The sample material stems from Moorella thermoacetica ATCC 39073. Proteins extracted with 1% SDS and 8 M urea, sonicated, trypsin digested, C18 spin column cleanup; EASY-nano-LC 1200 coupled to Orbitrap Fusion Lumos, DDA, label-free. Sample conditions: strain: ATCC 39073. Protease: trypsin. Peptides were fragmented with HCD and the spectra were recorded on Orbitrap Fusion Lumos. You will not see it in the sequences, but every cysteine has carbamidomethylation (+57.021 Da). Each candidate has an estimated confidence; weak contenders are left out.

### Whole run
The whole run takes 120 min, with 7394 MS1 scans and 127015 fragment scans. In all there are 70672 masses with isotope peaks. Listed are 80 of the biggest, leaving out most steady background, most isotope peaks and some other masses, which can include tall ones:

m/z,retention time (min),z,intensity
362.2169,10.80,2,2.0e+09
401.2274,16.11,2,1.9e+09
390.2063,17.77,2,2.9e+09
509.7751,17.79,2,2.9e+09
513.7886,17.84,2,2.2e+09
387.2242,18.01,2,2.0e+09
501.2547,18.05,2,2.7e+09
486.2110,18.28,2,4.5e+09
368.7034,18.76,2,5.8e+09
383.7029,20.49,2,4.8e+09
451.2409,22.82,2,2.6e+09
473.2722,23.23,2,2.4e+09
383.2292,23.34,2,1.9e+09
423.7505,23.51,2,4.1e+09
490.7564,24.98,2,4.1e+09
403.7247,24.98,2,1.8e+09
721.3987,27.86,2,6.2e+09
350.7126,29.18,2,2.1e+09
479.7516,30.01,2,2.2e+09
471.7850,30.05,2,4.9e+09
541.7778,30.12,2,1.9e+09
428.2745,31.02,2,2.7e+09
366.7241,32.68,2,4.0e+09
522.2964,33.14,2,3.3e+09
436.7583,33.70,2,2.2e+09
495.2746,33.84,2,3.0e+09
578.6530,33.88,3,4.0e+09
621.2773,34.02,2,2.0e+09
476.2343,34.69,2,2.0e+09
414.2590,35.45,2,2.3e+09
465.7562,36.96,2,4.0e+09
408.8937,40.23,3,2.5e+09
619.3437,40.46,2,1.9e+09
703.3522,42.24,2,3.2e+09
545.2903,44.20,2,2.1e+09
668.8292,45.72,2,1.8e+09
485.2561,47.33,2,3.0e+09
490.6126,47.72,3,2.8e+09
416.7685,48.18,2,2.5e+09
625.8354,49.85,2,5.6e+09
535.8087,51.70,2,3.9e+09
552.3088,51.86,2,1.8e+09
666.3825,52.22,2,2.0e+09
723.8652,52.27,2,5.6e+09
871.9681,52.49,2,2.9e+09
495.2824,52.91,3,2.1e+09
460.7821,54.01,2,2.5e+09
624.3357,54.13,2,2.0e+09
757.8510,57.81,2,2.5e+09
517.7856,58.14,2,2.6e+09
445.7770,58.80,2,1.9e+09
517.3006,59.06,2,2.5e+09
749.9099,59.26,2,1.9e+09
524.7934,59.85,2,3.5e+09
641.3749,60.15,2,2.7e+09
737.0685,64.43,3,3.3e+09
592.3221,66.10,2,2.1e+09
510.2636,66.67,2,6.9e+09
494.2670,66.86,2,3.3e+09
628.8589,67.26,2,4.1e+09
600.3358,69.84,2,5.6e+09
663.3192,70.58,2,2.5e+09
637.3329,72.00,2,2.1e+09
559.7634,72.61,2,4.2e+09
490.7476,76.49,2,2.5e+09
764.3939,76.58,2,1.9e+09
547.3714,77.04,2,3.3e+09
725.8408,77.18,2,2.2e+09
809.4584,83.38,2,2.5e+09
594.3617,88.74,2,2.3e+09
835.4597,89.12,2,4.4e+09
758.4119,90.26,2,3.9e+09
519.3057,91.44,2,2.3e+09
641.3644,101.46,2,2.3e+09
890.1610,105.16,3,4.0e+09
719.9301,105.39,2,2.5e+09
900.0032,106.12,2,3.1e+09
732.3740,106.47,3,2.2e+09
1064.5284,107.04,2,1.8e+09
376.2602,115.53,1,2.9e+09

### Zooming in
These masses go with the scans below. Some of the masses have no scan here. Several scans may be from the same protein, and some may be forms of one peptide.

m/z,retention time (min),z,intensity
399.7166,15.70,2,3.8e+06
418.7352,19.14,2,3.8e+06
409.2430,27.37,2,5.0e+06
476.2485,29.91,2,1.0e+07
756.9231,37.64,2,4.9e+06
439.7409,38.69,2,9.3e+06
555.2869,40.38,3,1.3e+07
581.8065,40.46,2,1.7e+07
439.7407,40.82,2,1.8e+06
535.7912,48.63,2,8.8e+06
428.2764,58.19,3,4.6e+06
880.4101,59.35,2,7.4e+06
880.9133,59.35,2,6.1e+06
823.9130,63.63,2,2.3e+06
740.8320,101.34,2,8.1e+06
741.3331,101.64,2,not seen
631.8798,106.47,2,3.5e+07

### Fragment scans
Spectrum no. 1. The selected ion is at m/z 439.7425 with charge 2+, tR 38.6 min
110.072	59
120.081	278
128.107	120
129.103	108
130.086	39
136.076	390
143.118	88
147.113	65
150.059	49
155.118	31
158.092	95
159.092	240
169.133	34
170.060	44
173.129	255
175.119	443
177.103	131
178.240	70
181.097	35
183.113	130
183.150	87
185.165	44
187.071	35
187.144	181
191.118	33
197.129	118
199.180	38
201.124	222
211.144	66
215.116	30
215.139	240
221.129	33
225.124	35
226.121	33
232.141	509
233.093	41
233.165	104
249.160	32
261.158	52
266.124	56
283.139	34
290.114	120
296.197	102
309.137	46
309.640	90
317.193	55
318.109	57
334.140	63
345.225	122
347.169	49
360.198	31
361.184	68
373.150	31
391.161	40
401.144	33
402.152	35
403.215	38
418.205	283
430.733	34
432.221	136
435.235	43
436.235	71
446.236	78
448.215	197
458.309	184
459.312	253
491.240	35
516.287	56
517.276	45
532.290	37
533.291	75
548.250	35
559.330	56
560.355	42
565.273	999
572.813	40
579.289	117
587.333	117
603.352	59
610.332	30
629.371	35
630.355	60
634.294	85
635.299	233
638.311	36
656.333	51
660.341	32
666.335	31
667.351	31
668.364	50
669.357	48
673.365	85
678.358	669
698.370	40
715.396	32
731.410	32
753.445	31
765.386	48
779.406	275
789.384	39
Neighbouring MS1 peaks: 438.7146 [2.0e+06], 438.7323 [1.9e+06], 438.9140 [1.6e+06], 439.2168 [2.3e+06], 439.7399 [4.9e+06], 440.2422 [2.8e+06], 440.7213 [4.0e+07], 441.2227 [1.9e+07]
Likeliest peptide: VTIFADGR, probability 0.99
Protein: Glycosyl hydrolase family 98 putative carbohydrate-binding module domain-containing protein (Moth_1543, Q2RI87)
Assignments:
imm F 120.081
y1-NH3 158.092
a2 173.129
y1 175.119
b2-H2O 183.113
AD internal 187.071
TI-CO internal 187.144
TI-H2O internal 197.129
b2 201.124
y2-NH3 215.116
TI internal 215.139
y2 232.141
IF-CO internal 233.165
IF internal 261.158
y5++ 283.139
b3-H2O 296.197
FAD internal 334.140
y3 347.169
FADG internal 391.161
y4 418.205
prec-H2O++ 430.733
y5-NH3 548.250
y5 565.273
y6-H2O 660.341
y6 678.358
y7 779.406
Apparently also in the isolation window: GFNLEAAR, 2+, precursor 439.23. Ions: y3 317.193, b4 432.221, y4 446.236, y6 673.365

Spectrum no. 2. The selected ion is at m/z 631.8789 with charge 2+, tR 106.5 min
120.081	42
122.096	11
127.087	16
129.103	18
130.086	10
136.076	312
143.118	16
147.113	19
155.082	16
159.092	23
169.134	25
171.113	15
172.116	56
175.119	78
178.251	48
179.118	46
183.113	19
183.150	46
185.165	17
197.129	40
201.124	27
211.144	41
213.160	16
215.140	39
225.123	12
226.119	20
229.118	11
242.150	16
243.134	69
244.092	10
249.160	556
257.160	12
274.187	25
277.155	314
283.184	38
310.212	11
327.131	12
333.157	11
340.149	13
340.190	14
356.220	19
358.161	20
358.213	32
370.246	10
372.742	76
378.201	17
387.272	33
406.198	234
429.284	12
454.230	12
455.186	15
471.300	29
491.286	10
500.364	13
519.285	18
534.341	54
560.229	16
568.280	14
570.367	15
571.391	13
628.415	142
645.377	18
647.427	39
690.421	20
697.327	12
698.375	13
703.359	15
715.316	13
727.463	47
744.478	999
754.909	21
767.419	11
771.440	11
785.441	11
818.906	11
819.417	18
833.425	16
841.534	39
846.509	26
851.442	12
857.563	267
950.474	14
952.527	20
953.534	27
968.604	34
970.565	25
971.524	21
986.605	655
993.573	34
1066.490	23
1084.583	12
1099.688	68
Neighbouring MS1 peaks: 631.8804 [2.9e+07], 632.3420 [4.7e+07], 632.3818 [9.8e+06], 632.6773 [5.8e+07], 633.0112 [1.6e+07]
Likeliest peptide: YLELPLFLVR, probability 0.99
Protein: Glycosyl hydrolase family 98 putative carbohydrate-binding module domain-containing protein (Moth_1543, Q2RI87)
Assignments:
imm F 120.081
imm Y 136.076
y1 175.119
LP-CO internal 183.150
LV-CO internal 185.165
LP internal 211.144
LV internal 213.160
LE-CO internal 215.140
LE-H2O internal 225.123
LE internal 243.134
a2 249.160
y2-NH3 257.160
y2 274.187
b2 277.155
LEL internal 356.220
PLF internal 358.213
y3-NH3 370.246
y6++ 372.742
a3 378.201
y3 387.272
b3 406.198
y7++ 429.284
LPLF internal 471.300
a4 491.286
b4 519.285
y4 534.341
PLFLV internal 570.367
y5 647.427
y6 744.478
y7 857.563
y8 986.605
y9 1099.688

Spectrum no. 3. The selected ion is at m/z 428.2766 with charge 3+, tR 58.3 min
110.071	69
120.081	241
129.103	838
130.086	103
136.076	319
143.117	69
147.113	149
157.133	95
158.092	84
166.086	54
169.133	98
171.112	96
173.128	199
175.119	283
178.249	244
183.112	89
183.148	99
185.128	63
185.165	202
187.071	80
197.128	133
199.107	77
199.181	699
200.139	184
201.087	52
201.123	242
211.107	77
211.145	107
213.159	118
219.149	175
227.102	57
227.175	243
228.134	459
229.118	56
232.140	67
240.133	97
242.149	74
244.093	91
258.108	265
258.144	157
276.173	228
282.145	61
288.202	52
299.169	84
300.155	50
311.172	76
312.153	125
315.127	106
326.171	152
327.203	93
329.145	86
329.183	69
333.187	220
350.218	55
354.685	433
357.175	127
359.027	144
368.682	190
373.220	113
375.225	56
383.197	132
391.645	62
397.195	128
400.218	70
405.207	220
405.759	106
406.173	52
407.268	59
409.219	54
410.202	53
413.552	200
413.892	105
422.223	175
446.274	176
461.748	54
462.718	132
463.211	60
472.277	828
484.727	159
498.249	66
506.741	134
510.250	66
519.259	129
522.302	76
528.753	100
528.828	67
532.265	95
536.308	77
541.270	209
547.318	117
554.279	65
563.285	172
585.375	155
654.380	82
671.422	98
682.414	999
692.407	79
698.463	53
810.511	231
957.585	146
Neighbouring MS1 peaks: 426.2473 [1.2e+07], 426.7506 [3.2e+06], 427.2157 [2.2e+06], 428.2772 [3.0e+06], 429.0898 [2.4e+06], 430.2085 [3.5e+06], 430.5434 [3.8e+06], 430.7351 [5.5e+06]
Likeliest peptide: ILVFKPLPVEK, probability 0.99
Protein: Glycosyl hydrolase family 98 putative carbohydrate-binding module domain-containing protein (Moth_1543, Q2RI87)
Assignments:
imm F 120.081
y1-H2O 129.103
y1-NH3 130.086
y1 147.113
a2 199.181
b2 227.175
y2-H2O 258.144
PVE internal 326.171
y3 375.225
y7++ 405.759
PLPV internal 407.268
y4 472.277
y9++ 528.828
PLPVE internal 536.308
y10++ 585.375
y6 682.414
b6 698.463
y7 810.511
y8 957.585

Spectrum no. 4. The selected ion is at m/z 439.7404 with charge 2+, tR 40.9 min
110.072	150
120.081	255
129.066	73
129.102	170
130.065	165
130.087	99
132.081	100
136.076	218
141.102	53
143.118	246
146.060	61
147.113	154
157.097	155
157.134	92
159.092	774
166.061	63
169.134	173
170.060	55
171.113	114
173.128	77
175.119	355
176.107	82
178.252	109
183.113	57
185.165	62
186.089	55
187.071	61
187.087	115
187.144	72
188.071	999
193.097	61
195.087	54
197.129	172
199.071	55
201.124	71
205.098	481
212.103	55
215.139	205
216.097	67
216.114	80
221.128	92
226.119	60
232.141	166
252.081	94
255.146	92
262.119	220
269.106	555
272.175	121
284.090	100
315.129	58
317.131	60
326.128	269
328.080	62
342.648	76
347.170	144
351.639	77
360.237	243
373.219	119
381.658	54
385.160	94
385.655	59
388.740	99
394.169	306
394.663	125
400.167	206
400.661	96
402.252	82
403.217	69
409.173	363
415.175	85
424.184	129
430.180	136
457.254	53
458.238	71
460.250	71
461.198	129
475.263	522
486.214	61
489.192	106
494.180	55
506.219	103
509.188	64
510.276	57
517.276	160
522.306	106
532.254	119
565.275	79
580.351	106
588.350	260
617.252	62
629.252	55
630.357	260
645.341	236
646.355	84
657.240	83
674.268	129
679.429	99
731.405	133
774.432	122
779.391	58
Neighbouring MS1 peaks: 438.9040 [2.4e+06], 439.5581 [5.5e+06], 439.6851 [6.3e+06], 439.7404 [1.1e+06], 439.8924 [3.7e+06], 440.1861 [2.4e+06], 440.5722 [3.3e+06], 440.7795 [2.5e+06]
The same precursor as scan 1, but 2 min later. Shared peaks include that scan's b2, y1, y2, y3 and y5.
Likeliest peptide: VTIFADGR, probability 0.90
Protein: Glycosyl hydrolase family 98 putative carbohydrate-binding module domain-containing protein (Moth_1543, Q2RI87)
Assignments:
imm F 120.081
a2 173.128
y1 175.119
b2-H2O 183.113
b2 201.124
y2 232.141
y3 347.170
y5 565.275

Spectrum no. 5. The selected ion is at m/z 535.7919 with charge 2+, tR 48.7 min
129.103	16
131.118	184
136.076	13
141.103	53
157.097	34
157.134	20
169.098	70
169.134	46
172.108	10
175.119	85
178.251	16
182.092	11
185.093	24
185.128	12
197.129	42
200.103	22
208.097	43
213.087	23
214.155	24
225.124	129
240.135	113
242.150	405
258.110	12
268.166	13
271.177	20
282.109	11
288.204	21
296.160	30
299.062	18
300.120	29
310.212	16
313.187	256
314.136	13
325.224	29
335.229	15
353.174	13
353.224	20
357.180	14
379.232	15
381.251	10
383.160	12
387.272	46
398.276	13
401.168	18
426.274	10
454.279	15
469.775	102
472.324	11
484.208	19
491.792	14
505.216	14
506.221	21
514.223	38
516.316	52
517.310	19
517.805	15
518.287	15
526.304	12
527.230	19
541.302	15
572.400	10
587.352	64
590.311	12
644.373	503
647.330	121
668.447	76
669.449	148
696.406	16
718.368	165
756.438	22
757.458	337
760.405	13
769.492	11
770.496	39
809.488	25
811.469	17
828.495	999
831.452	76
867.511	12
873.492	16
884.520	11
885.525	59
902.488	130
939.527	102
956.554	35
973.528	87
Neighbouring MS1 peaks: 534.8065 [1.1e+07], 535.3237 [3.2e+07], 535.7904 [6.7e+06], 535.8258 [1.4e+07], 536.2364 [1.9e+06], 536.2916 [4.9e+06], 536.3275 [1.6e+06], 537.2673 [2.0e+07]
Likeliest peptide: PAALAGMNLGR, probability 0.98
Protein: Glycosyl hydrolase family 98 putative carbohydrate-binding module domain-containing protein (Moth_1543, Q2RI87)
Assignments:
a2 141.103
b2 169.098
y1 175.119
b3 240.135
y5 590.311
y6 647.330
y7 718.368
y8 831.452
y9 902.488
y10 973.528

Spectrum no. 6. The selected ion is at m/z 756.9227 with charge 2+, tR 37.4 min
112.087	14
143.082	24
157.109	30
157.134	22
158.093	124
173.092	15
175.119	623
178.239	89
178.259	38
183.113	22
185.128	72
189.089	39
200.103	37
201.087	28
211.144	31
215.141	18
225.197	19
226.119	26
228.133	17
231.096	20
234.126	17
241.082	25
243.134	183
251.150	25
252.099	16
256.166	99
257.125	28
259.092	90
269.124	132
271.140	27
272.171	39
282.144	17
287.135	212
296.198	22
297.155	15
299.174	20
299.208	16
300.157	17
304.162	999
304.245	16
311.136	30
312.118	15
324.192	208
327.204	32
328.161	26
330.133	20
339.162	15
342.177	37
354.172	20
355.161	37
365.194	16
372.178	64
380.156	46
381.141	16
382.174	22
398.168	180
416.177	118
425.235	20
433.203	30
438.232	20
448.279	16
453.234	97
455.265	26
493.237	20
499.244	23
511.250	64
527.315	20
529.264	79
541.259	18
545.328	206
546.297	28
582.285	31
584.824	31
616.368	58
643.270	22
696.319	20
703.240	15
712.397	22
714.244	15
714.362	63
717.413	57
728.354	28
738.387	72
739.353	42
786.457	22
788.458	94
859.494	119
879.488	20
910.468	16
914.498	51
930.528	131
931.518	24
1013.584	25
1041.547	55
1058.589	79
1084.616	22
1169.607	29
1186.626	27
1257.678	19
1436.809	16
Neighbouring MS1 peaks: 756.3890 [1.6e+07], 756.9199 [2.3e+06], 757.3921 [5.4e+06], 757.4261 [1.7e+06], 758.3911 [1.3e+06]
Likeliest peptide: LAAAQQAAATAPSLTK, probability 0.99
Protein: Glycosyl hydrolase family 98 putative carbohydrate-binding module domain-containing protein (Moth_1543, Q2RI87)
Assignments:
a2 157.134
b2 185.128
b3 256.166
a4 299.208
b4 327.204
b5-NH3 438.232
y4 448.279
b5 455.265
y5-H2O 527.315
y5 545.328
y12-H2O++ 584.824
y6 616.368
y7 717.413
y8 788.458
y9 859.494
y10 930.528
y11-NH3 1041.547
y11 1058.589
y12-NH3 1169.607
y12 1186.626
y13 1257.678

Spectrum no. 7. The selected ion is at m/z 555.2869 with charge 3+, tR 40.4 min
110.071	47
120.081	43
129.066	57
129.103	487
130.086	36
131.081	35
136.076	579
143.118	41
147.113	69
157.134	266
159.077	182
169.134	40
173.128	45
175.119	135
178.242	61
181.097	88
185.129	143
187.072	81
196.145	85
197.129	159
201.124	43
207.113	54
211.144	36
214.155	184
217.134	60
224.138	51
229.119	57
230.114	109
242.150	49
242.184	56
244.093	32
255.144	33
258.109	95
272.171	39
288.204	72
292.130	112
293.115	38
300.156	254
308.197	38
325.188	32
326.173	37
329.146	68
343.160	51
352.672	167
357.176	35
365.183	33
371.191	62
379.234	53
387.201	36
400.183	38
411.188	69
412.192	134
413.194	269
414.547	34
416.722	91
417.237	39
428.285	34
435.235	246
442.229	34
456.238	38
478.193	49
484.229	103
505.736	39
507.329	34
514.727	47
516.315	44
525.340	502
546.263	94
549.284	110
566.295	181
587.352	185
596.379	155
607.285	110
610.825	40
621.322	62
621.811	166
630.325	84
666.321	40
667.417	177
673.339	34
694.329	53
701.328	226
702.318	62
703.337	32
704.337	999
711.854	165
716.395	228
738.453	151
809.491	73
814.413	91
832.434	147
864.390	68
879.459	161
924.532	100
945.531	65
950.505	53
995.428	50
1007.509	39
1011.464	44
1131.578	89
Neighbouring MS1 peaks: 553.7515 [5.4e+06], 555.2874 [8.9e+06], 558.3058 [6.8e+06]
Likeliest peptide: QIYQGEIKPGDYPR, probability 0.99
Protein: Glycosyl hydrolase family 98 putative carbohydrate-binding module domain-containing protein (Moth_1543, Q2RI87)
Assignments:
imm Y 136.076
y1 175.119
a2 214.155
b2-H2O 224.138
b2 242.150
y2-NH3 255.144
y2 272.171
GEI internal 300.156
y6++ 352.672
b3-H2O 387.201
y7++ 416.722
y3 435.235
YQGE internal 478.193
prec-H2O+++ 549.284
y10++ 566.295
y5 607.285
y11-H2O++ 621.322
y11-NH3++ 621.811
y11++ 630.325
b6-H2O 701.328
y12-NH3++ 703.337
y6 704.337
y12++ 711.854
b7-H2O 814.413
y10 1131.578

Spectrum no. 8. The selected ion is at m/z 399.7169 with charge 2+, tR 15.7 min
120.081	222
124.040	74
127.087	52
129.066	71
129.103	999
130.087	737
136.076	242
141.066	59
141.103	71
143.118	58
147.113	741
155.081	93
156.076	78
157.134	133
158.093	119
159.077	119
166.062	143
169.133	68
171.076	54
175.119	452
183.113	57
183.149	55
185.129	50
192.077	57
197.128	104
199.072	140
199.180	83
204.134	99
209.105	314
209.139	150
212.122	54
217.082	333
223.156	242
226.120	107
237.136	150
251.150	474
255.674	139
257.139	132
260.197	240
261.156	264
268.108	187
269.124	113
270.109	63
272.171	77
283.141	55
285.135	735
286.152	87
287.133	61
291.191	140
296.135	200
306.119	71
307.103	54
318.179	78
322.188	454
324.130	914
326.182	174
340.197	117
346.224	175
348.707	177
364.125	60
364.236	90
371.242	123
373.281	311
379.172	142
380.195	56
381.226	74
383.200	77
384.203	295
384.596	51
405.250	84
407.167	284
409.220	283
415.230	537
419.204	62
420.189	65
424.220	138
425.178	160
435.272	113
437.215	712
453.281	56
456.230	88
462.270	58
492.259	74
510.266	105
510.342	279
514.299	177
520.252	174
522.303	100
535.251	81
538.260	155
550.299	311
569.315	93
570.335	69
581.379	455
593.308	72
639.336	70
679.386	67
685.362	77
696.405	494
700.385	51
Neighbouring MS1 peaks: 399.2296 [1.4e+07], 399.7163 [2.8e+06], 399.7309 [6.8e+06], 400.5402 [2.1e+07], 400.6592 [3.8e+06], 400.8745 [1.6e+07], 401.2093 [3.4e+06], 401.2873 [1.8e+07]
Likeliest peptide: FHVPGNK, probability 0.99
Protein: ABC transporter related protein (Moth_1164, Q2RJB1)
Assignments:
imm F 120.081
y1-H2O 129.103
y1-NH3 130.087
y1 147.113
a2 257.139
y2 261.156
PGN internal 269.124
b2 285.135
y3 318.179
y6++ 326.182
b3 384.203
y4 415.230
y5 514.299

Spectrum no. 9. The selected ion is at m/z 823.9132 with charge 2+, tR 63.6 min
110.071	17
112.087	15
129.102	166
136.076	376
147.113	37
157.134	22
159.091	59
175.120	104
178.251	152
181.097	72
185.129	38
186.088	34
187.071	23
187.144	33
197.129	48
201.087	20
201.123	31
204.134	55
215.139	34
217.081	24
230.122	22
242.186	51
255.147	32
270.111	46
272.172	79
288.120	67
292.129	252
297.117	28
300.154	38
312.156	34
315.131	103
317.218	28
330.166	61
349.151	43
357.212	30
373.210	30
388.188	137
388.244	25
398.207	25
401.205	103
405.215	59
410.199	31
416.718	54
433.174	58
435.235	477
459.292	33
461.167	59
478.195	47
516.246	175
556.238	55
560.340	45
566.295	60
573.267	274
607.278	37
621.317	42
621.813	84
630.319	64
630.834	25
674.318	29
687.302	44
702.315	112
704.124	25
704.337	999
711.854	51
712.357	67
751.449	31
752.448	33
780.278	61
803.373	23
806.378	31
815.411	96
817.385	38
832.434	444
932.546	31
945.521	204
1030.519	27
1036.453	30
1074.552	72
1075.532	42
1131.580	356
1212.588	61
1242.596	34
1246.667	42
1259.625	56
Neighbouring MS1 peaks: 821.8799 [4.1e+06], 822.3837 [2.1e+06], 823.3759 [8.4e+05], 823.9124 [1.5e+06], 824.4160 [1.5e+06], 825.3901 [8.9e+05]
Relative to scan 7, this peptide measures about 17.03 Da lighter. Recurring here: scan 7's y3, y5, y6, y7++, y10, y10++, y11++ and y12++.
Likeliest peptide: [-17.0265]-QIYQGEIKPGDYPR, probability 0.99
Protein: Glycosyl hydrolase family 98 putative carbohydrate-binding module domain-containing protein (Moth_1543, Q2RI87)
Assignments:
imm R-NH3 112.087
imm Y 136.076
y1 175.120
QG internal 186.088
GE internal 187.071
a2 197.129
IK internal 242.186
y2-NH3 255.147
PGD internal 270.111
y2 272.172
YQ internal 292.129
QGE-H2O internal 297.117
GEI internal 300.154
QGE internal 315.131
YQG internal 349.151
b3 388.188
IYQ internal 405.215
y7++ 416.718
PGDY internal 433.174
y3 435.235
YQGE internal 478.195
b4 516.246
b5-NH3 556.238
y10++ 566.295
b5 573.267
y5 607.278
y11-H2O++ 621.317
y11-NH3++ 621.813
y11++ 630.319
a6 674.318
y6-NH3 687.302
b6 702.315
y6 704.337
y12++ 711.854
y12++ 13C 712.357
prec-NH3++ 815.411
y7 832.434
y8 945.521
y9 1074.552
y10 1131.580
b11 1212.588
y11-NH3 1242.596
y11 1259.625

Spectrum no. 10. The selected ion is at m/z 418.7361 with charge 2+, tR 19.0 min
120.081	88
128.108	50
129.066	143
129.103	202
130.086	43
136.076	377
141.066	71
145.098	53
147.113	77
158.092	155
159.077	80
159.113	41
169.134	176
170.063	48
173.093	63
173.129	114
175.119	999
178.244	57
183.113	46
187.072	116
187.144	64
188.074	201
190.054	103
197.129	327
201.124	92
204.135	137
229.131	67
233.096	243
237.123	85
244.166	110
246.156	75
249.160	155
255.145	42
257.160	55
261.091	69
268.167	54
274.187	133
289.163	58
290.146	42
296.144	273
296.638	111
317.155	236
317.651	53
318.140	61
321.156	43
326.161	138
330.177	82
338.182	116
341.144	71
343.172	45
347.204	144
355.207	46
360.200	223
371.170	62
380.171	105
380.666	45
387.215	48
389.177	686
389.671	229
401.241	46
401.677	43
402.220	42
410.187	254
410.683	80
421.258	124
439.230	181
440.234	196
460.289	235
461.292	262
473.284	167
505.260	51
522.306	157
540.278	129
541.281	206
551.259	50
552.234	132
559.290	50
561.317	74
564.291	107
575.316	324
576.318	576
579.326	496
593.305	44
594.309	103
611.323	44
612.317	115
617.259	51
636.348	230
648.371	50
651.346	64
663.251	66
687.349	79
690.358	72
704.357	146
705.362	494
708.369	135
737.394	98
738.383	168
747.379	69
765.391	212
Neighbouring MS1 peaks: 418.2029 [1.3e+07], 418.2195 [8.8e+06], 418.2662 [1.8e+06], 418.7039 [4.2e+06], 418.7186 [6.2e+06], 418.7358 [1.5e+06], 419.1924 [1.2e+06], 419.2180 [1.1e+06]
Likeliest peptide: VTYIAGGR, probability 0.95
Protein: ABC transporter related protein (Moth_1164, Q2RJB1)
Assignments:
imm Y 136.076
y1-NH3 158.092
a2 173.129
y1 175.119
b2-H2O 183.113
b2 201.124
y3 289.163
y4-NH3 343.172
y4 360.200
y5 473.284
y6 636.348
y7 737.394
Apparently also in the isolation window: AGEGTFVR, 2+, precursor 418.72. Ions: b2 129.066, y2 274.187, y3 421.258, y4 522.306, y5 579.326, y6 708.369, y7 765.391

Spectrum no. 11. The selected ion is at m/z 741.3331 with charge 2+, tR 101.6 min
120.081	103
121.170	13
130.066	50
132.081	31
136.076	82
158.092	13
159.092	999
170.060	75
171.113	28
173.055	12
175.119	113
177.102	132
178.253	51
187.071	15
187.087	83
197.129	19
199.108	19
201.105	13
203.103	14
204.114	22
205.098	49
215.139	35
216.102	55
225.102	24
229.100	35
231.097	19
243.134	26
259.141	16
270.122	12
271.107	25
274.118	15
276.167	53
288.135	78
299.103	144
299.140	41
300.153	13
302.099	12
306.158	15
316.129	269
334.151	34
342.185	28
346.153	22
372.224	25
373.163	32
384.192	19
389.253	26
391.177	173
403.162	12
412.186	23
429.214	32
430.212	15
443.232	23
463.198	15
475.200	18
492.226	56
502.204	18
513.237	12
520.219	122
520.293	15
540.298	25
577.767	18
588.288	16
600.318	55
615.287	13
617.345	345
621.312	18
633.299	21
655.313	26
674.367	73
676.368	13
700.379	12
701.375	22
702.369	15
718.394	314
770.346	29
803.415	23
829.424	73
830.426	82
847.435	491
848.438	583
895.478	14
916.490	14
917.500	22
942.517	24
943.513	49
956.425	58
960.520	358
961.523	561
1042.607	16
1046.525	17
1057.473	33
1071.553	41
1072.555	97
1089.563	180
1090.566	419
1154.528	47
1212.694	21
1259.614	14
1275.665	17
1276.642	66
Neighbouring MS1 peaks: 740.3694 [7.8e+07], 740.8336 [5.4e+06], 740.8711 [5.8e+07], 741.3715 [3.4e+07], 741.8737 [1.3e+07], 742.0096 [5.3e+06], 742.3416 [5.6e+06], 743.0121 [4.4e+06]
Likeliest peptide: YYPTWDDAFFR selected as M+1, probability 0.85
Protein: ABC transporter related protein (Moth_1164, Q2RJB1)
Assignments:
imm F 120.081
imm Y 136.076
y1-NH3 158.092
imm W 159.092
y1 175.119
a2 299.140
DDA internal 302.099
TWD internal 403.162
y4 540.298
y9++ 577.767
y5 655.313
y6 770.346
y7 956.425
y8 1057.473
y9 1154.528

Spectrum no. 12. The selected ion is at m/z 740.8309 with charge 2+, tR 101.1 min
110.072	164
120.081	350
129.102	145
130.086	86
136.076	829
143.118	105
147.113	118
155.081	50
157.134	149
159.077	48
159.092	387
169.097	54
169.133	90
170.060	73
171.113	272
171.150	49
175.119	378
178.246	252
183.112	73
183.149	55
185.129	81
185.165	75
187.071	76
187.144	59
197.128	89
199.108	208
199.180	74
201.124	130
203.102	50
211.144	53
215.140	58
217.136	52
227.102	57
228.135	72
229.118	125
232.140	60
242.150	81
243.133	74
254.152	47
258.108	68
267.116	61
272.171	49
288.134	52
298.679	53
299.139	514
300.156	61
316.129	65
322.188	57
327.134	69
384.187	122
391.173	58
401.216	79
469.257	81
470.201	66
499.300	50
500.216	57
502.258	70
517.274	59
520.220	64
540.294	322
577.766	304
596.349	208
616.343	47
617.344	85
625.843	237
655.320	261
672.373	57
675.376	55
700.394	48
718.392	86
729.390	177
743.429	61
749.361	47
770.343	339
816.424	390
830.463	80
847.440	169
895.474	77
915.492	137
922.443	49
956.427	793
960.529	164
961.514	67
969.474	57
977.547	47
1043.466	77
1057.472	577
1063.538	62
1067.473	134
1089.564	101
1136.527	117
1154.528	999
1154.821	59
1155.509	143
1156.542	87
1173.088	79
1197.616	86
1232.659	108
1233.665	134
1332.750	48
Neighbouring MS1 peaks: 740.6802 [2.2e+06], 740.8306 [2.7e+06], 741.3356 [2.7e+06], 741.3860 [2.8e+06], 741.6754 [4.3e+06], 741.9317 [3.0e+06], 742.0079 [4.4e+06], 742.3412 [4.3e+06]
Likeliest peptide: YYPTWDDAFFR, probability 0.99
Protein: ABC transporter related protein (Moth_1164, Q2RJB1)
Assignments:
imm F 120.081
imm Y 136.076
DA-CO internal 159.077
imm W 159.092
PT-CO internal 171.113
y1 175.119
DA internal 187.071
PT internal 199.108
TW internal 288.134
a2 299.139
y2 322.188
b2 327.134
y3 469.257
y7-NH3++ 470.201
PTWD internal 500.216
y4 540.294
y9++ 577.766
y5 655.320
y6 770.343
y7 956.427
y8 1057.472
y9 1154.528
Apparently also in the isolation window: GFWEIETPMLTR, 2+, precursor 740.37. Ions: b3 391.173, b4 520.220, y5 617.344, y6 718.392, y7 847.440, y9 1089.564

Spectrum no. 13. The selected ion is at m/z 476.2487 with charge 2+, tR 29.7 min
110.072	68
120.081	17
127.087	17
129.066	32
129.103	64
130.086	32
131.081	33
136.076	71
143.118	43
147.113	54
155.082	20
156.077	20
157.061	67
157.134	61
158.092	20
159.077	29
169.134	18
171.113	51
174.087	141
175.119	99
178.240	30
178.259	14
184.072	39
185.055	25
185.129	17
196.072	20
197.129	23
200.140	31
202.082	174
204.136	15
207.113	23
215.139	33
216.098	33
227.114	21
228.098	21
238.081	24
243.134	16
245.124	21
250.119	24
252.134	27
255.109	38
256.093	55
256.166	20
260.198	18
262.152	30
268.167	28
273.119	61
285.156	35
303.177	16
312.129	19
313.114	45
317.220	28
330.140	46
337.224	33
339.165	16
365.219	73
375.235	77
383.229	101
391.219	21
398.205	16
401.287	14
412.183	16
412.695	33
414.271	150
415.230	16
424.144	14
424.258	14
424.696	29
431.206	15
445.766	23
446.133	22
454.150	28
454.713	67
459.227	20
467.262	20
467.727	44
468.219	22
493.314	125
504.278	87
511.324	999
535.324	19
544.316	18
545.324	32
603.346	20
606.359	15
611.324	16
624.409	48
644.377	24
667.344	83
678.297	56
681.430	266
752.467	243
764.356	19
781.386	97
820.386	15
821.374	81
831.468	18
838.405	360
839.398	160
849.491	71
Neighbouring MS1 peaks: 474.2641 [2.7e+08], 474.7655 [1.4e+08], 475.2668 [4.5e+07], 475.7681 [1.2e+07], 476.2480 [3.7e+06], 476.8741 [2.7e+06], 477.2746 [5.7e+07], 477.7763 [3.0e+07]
Likeliest peptide: IGNYELSR, probability 0.99
Protein: Glycosyl hydrolase family 98 putative carbohydrate-binding module domain-containing protein (Moth_1543, Q2RI87)
Assignments:
imm Y 136.076
a2 143.118
y1-NH3 158.092
b2 171.113
y1 175.119
y2-NH3 245.124
y2 262.152
b3 285.156
y3 375.235
y4 504.278
y5 667.344
y6-NH3 764.356
y6 781.386
y7-NH3 821.374
y7 838.405

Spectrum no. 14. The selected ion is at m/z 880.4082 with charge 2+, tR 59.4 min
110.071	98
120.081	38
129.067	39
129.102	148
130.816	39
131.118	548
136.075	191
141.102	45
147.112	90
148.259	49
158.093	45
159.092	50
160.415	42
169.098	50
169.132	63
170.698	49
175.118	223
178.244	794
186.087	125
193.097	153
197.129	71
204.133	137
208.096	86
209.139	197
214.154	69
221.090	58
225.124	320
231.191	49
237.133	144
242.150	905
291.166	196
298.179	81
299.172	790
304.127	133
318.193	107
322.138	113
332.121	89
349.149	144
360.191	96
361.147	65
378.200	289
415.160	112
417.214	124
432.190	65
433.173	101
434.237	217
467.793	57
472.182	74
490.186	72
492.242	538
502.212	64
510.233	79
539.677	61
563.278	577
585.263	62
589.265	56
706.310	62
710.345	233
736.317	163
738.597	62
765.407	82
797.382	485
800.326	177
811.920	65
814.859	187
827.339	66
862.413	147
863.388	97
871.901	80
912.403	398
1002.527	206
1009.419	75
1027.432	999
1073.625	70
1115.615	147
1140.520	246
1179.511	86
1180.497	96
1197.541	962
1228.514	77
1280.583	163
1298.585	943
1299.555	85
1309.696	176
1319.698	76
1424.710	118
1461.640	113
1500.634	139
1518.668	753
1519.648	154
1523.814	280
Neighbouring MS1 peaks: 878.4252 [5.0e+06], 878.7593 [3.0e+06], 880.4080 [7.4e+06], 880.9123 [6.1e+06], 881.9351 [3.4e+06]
Likeliest peptide: LQGYTGIDDSFANSSGK, probability 0.99
Protein: Glycosyl hydrolase family 98 putative carbohydrate-binding module domain-containing protein (Moth_1543, Q2RI87)
Assignments:
imm F 120.081
y1-H2O 129.102
imm Y 136.075
y1 147.112
QG-CO internal 158.093
QG internal 186.087
GY-CO internal 193.097
y2 204.133
a2 214.154
GY internal 221.090
b2-NH3 225.124
b2 242.150
y3 291.166
b3 299.172
GYT-H2O internal 304.127
GYT internal 322.138
QGY internal 349.149
y4-H2O 360.191
y4 378.200
y5 492.242
b5 563.278
y7 710.345
y8 797.382
y16-H2O++ 814.859
prec-NH3++ 871.901
y9 912.403
y10-H2O 1009.419
y10 1027.432
y11 1140.520
b11 1197.541
y13-H2O 1280.583
y13 1298.585
y14 1461.640
y15 1518.668

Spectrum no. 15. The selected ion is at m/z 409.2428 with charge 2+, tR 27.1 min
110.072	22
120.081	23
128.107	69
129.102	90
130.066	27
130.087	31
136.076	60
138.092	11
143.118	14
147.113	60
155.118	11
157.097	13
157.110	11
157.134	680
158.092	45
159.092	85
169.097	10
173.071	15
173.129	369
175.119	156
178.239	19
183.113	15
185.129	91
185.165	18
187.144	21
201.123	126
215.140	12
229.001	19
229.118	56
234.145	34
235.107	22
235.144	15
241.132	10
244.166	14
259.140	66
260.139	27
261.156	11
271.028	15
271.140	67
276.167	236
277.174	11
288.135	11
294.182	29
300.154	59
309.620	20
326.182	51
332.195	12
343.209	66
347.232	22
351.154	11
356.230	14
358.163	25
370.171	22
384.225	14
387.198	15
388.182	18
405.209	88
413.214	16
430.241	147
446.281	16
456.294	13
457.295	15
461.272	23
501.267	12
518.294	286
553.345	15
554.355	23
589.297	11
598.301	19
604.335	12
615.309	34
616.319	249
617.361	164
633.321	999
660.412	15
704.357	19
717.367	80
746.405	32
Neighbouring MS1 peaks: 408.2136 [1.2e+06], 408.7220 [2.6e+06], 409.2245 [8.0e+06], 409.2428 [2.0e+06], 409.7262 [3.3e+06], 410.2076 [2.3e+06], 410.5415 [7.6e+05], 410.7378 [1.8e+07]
Likeliest peptide: SIGVNLSK, probability 0.60; SIVGNLSK, probability 0.40
Two adjacent residues could be the other way round.
Protein: Glycosyl hydrolase family 98 putative carbohydrate-binding module domain-containing protein (Moth_1543, Q2RI87), if the peptide is right
Assignments (best match):
y1-H2O 129.102
y1-NH3 130.087
y1 147.113
a2 173.129
b2-H2O 183.113
b2 201.123
y2 234.145
y3 347.232
y4 461.272
y6 617.361

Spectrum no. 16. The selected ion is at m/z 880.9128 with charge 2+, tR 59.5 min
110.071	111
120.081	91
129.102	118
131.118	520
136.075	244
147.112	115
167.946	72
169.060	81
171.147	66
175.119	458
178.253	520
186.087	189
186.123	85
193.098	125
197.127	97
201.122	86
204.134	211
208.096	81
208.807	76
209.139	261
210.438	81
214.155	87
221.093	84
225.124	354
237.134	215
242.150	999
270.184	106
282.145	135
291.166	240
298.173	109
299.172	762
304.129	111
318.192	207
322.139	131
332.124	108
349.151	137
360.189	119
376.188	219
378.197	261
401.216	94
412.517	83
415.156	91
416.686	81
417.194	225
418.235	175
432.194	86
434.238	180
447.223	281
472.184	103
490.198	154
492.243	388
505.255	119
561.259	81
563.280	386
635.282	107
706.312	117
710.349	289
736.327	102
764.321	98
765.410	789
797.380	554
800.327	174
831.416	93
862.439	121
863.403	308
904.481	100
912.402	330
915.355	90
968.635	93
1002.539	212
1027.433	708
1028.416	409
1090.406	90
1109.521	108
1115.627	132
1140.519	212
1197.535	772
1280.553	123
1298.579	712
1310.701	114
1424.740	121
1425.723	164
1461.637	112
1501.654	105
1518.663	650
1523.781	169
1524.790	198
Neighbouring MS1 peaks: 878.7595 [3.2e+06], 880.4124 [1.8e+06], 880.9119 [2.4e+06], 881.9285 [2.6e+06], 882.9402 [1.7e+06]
Likeliest peptide: LQGYTGIDDSFANSSGK selected as M+1, probability 0.99
Protein: Glycosyl hydrolase family 98 putative carbohydrate-binding module domain-containing protein (Moth_1543, Q2RI87)
Assignments:
imm F 120.081
y1-H2O 129.102
imm Y 136.075
y1 147.112
QG internal 186.087
y2-H2O 186.123
GY-CO internal 193.098
y2 204.134
a2 214.155
GY internal 221.093
b2-NH3 225.124
b2 242.150
b3-NH3 282.145
y3 291.166
b3 299.172
GYT-H2O internal 304.129
GYT internal 322.139
QGY internal 349.151
y4-H2O 360.189
y4 378.197
y5 492.243
b5 563.280
y7 710.349
y8 797.380
y9 912.402
y10 1027.433
y11 1140.519
b11 1197.535
y13-H2O 1280.553
y13 1298.579
y14 1461.637
y15-NH3 1501.654
y15 1518.663

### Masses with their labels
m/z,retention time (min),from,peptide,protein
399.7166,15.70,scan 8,FHVPGNK,ABC transporter related protein (Q2RJB1)
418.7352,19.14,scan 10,VTYIAGGR,ABC transporter related protein (Q2RJB1)
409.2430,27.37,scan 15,SIGVNLSK (uncertain),"Glycosyl hydrolase family 98 putative carbohydrate-binding module domain-containing protein (Q2RI87), if the peptide is right"
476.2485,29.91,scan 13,IGNYELSR,Glycosyl hydrolase family 98 putative carbohydrate-binding module domain-containing protein (Q2RI87)
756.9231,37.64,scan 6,LAAAQQAAATAPSLTK,Glycosyl hydrolase family 98 putative carbohydrate-binding module domain-containing protein (Q2RI87)
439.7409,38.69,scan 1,VTIFADGR,Glycosyl hydrolase family 98 putative carbohydrate-binding module domain-containing protein (Q2RI87)
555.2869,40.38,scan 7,QIYQGEIKPGDYPR,Glycosyl hydrolase family 98 putative carbohydrate-binding module domain-containing protein (Q2RI87)
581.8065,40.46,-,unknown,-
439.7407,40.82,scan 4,VTIFADGR,Glycosyl hydrolase family 98 putative carbohydrate-binding module domain-containing protein (Q2RI87)
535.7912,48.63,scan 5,PAALAGMNLGR,Glycosyl hydrolase family 98 putative carbohydrate-binding module domain-containing protein (Q2RI87)
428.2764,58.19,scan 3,ILVFKPLPVEK,Glycosyl hydrolase family 98 putative carbohydrate-binding module domain-containing protein (Q2RI87)
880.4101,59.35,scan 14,LQGYTGIDDSFANSSGK,Glycosyl hydrolase family 98 putative carbohydrate-binding module domain-containing protein (Q2RI87)
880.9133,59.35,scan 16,LQGYTGIDDSFANSSGK selected as M+1,Glycosyl hydrolase family 98 putative carbohydrate-binding module domain-containing protein (Q2RI87)
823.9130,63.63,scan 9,[-17.0265]-QIYQGEIKPGDYPR,Glycosyl hydrolase family 98 putative carbohydrate-binding module domain-containing protein (Q2RI87)
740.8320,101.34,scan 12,YYPTWDDAFFR,ABC transporter related protein (Q2RJB1)
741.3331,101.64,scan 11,YYPTWDDAFFR selected as M+1,ABC transporter related protein (Q2RJB1)
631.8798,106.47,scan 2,YLELPLFLVR,Glycosyl hydrolase family 98 putative carbohydrate-binding module domain-containing protein (Q2RI87)

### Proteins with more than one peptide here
- Scans 1, 2, 3, 4, 5, 6, 7, 9, 13, 14 and 16: 8 peptides of Glycosyl hydrolase family 98 putative carbohydrate-binding module domain-containing protein (Moth_1543, Q2RI87). These scans cover residues 3-10, 54-69, 108-118, 321-331, 357-373 and 376-407 of its 439 residues. Scan 15 may belong here too.
- Scans 8, 10, 11 and 12: 3 peptides of ABC transporter related protein (Moth_1164, Q2RJB1). These scans cover residues 106-116, 122-128 and 203-210 of its 302 residues.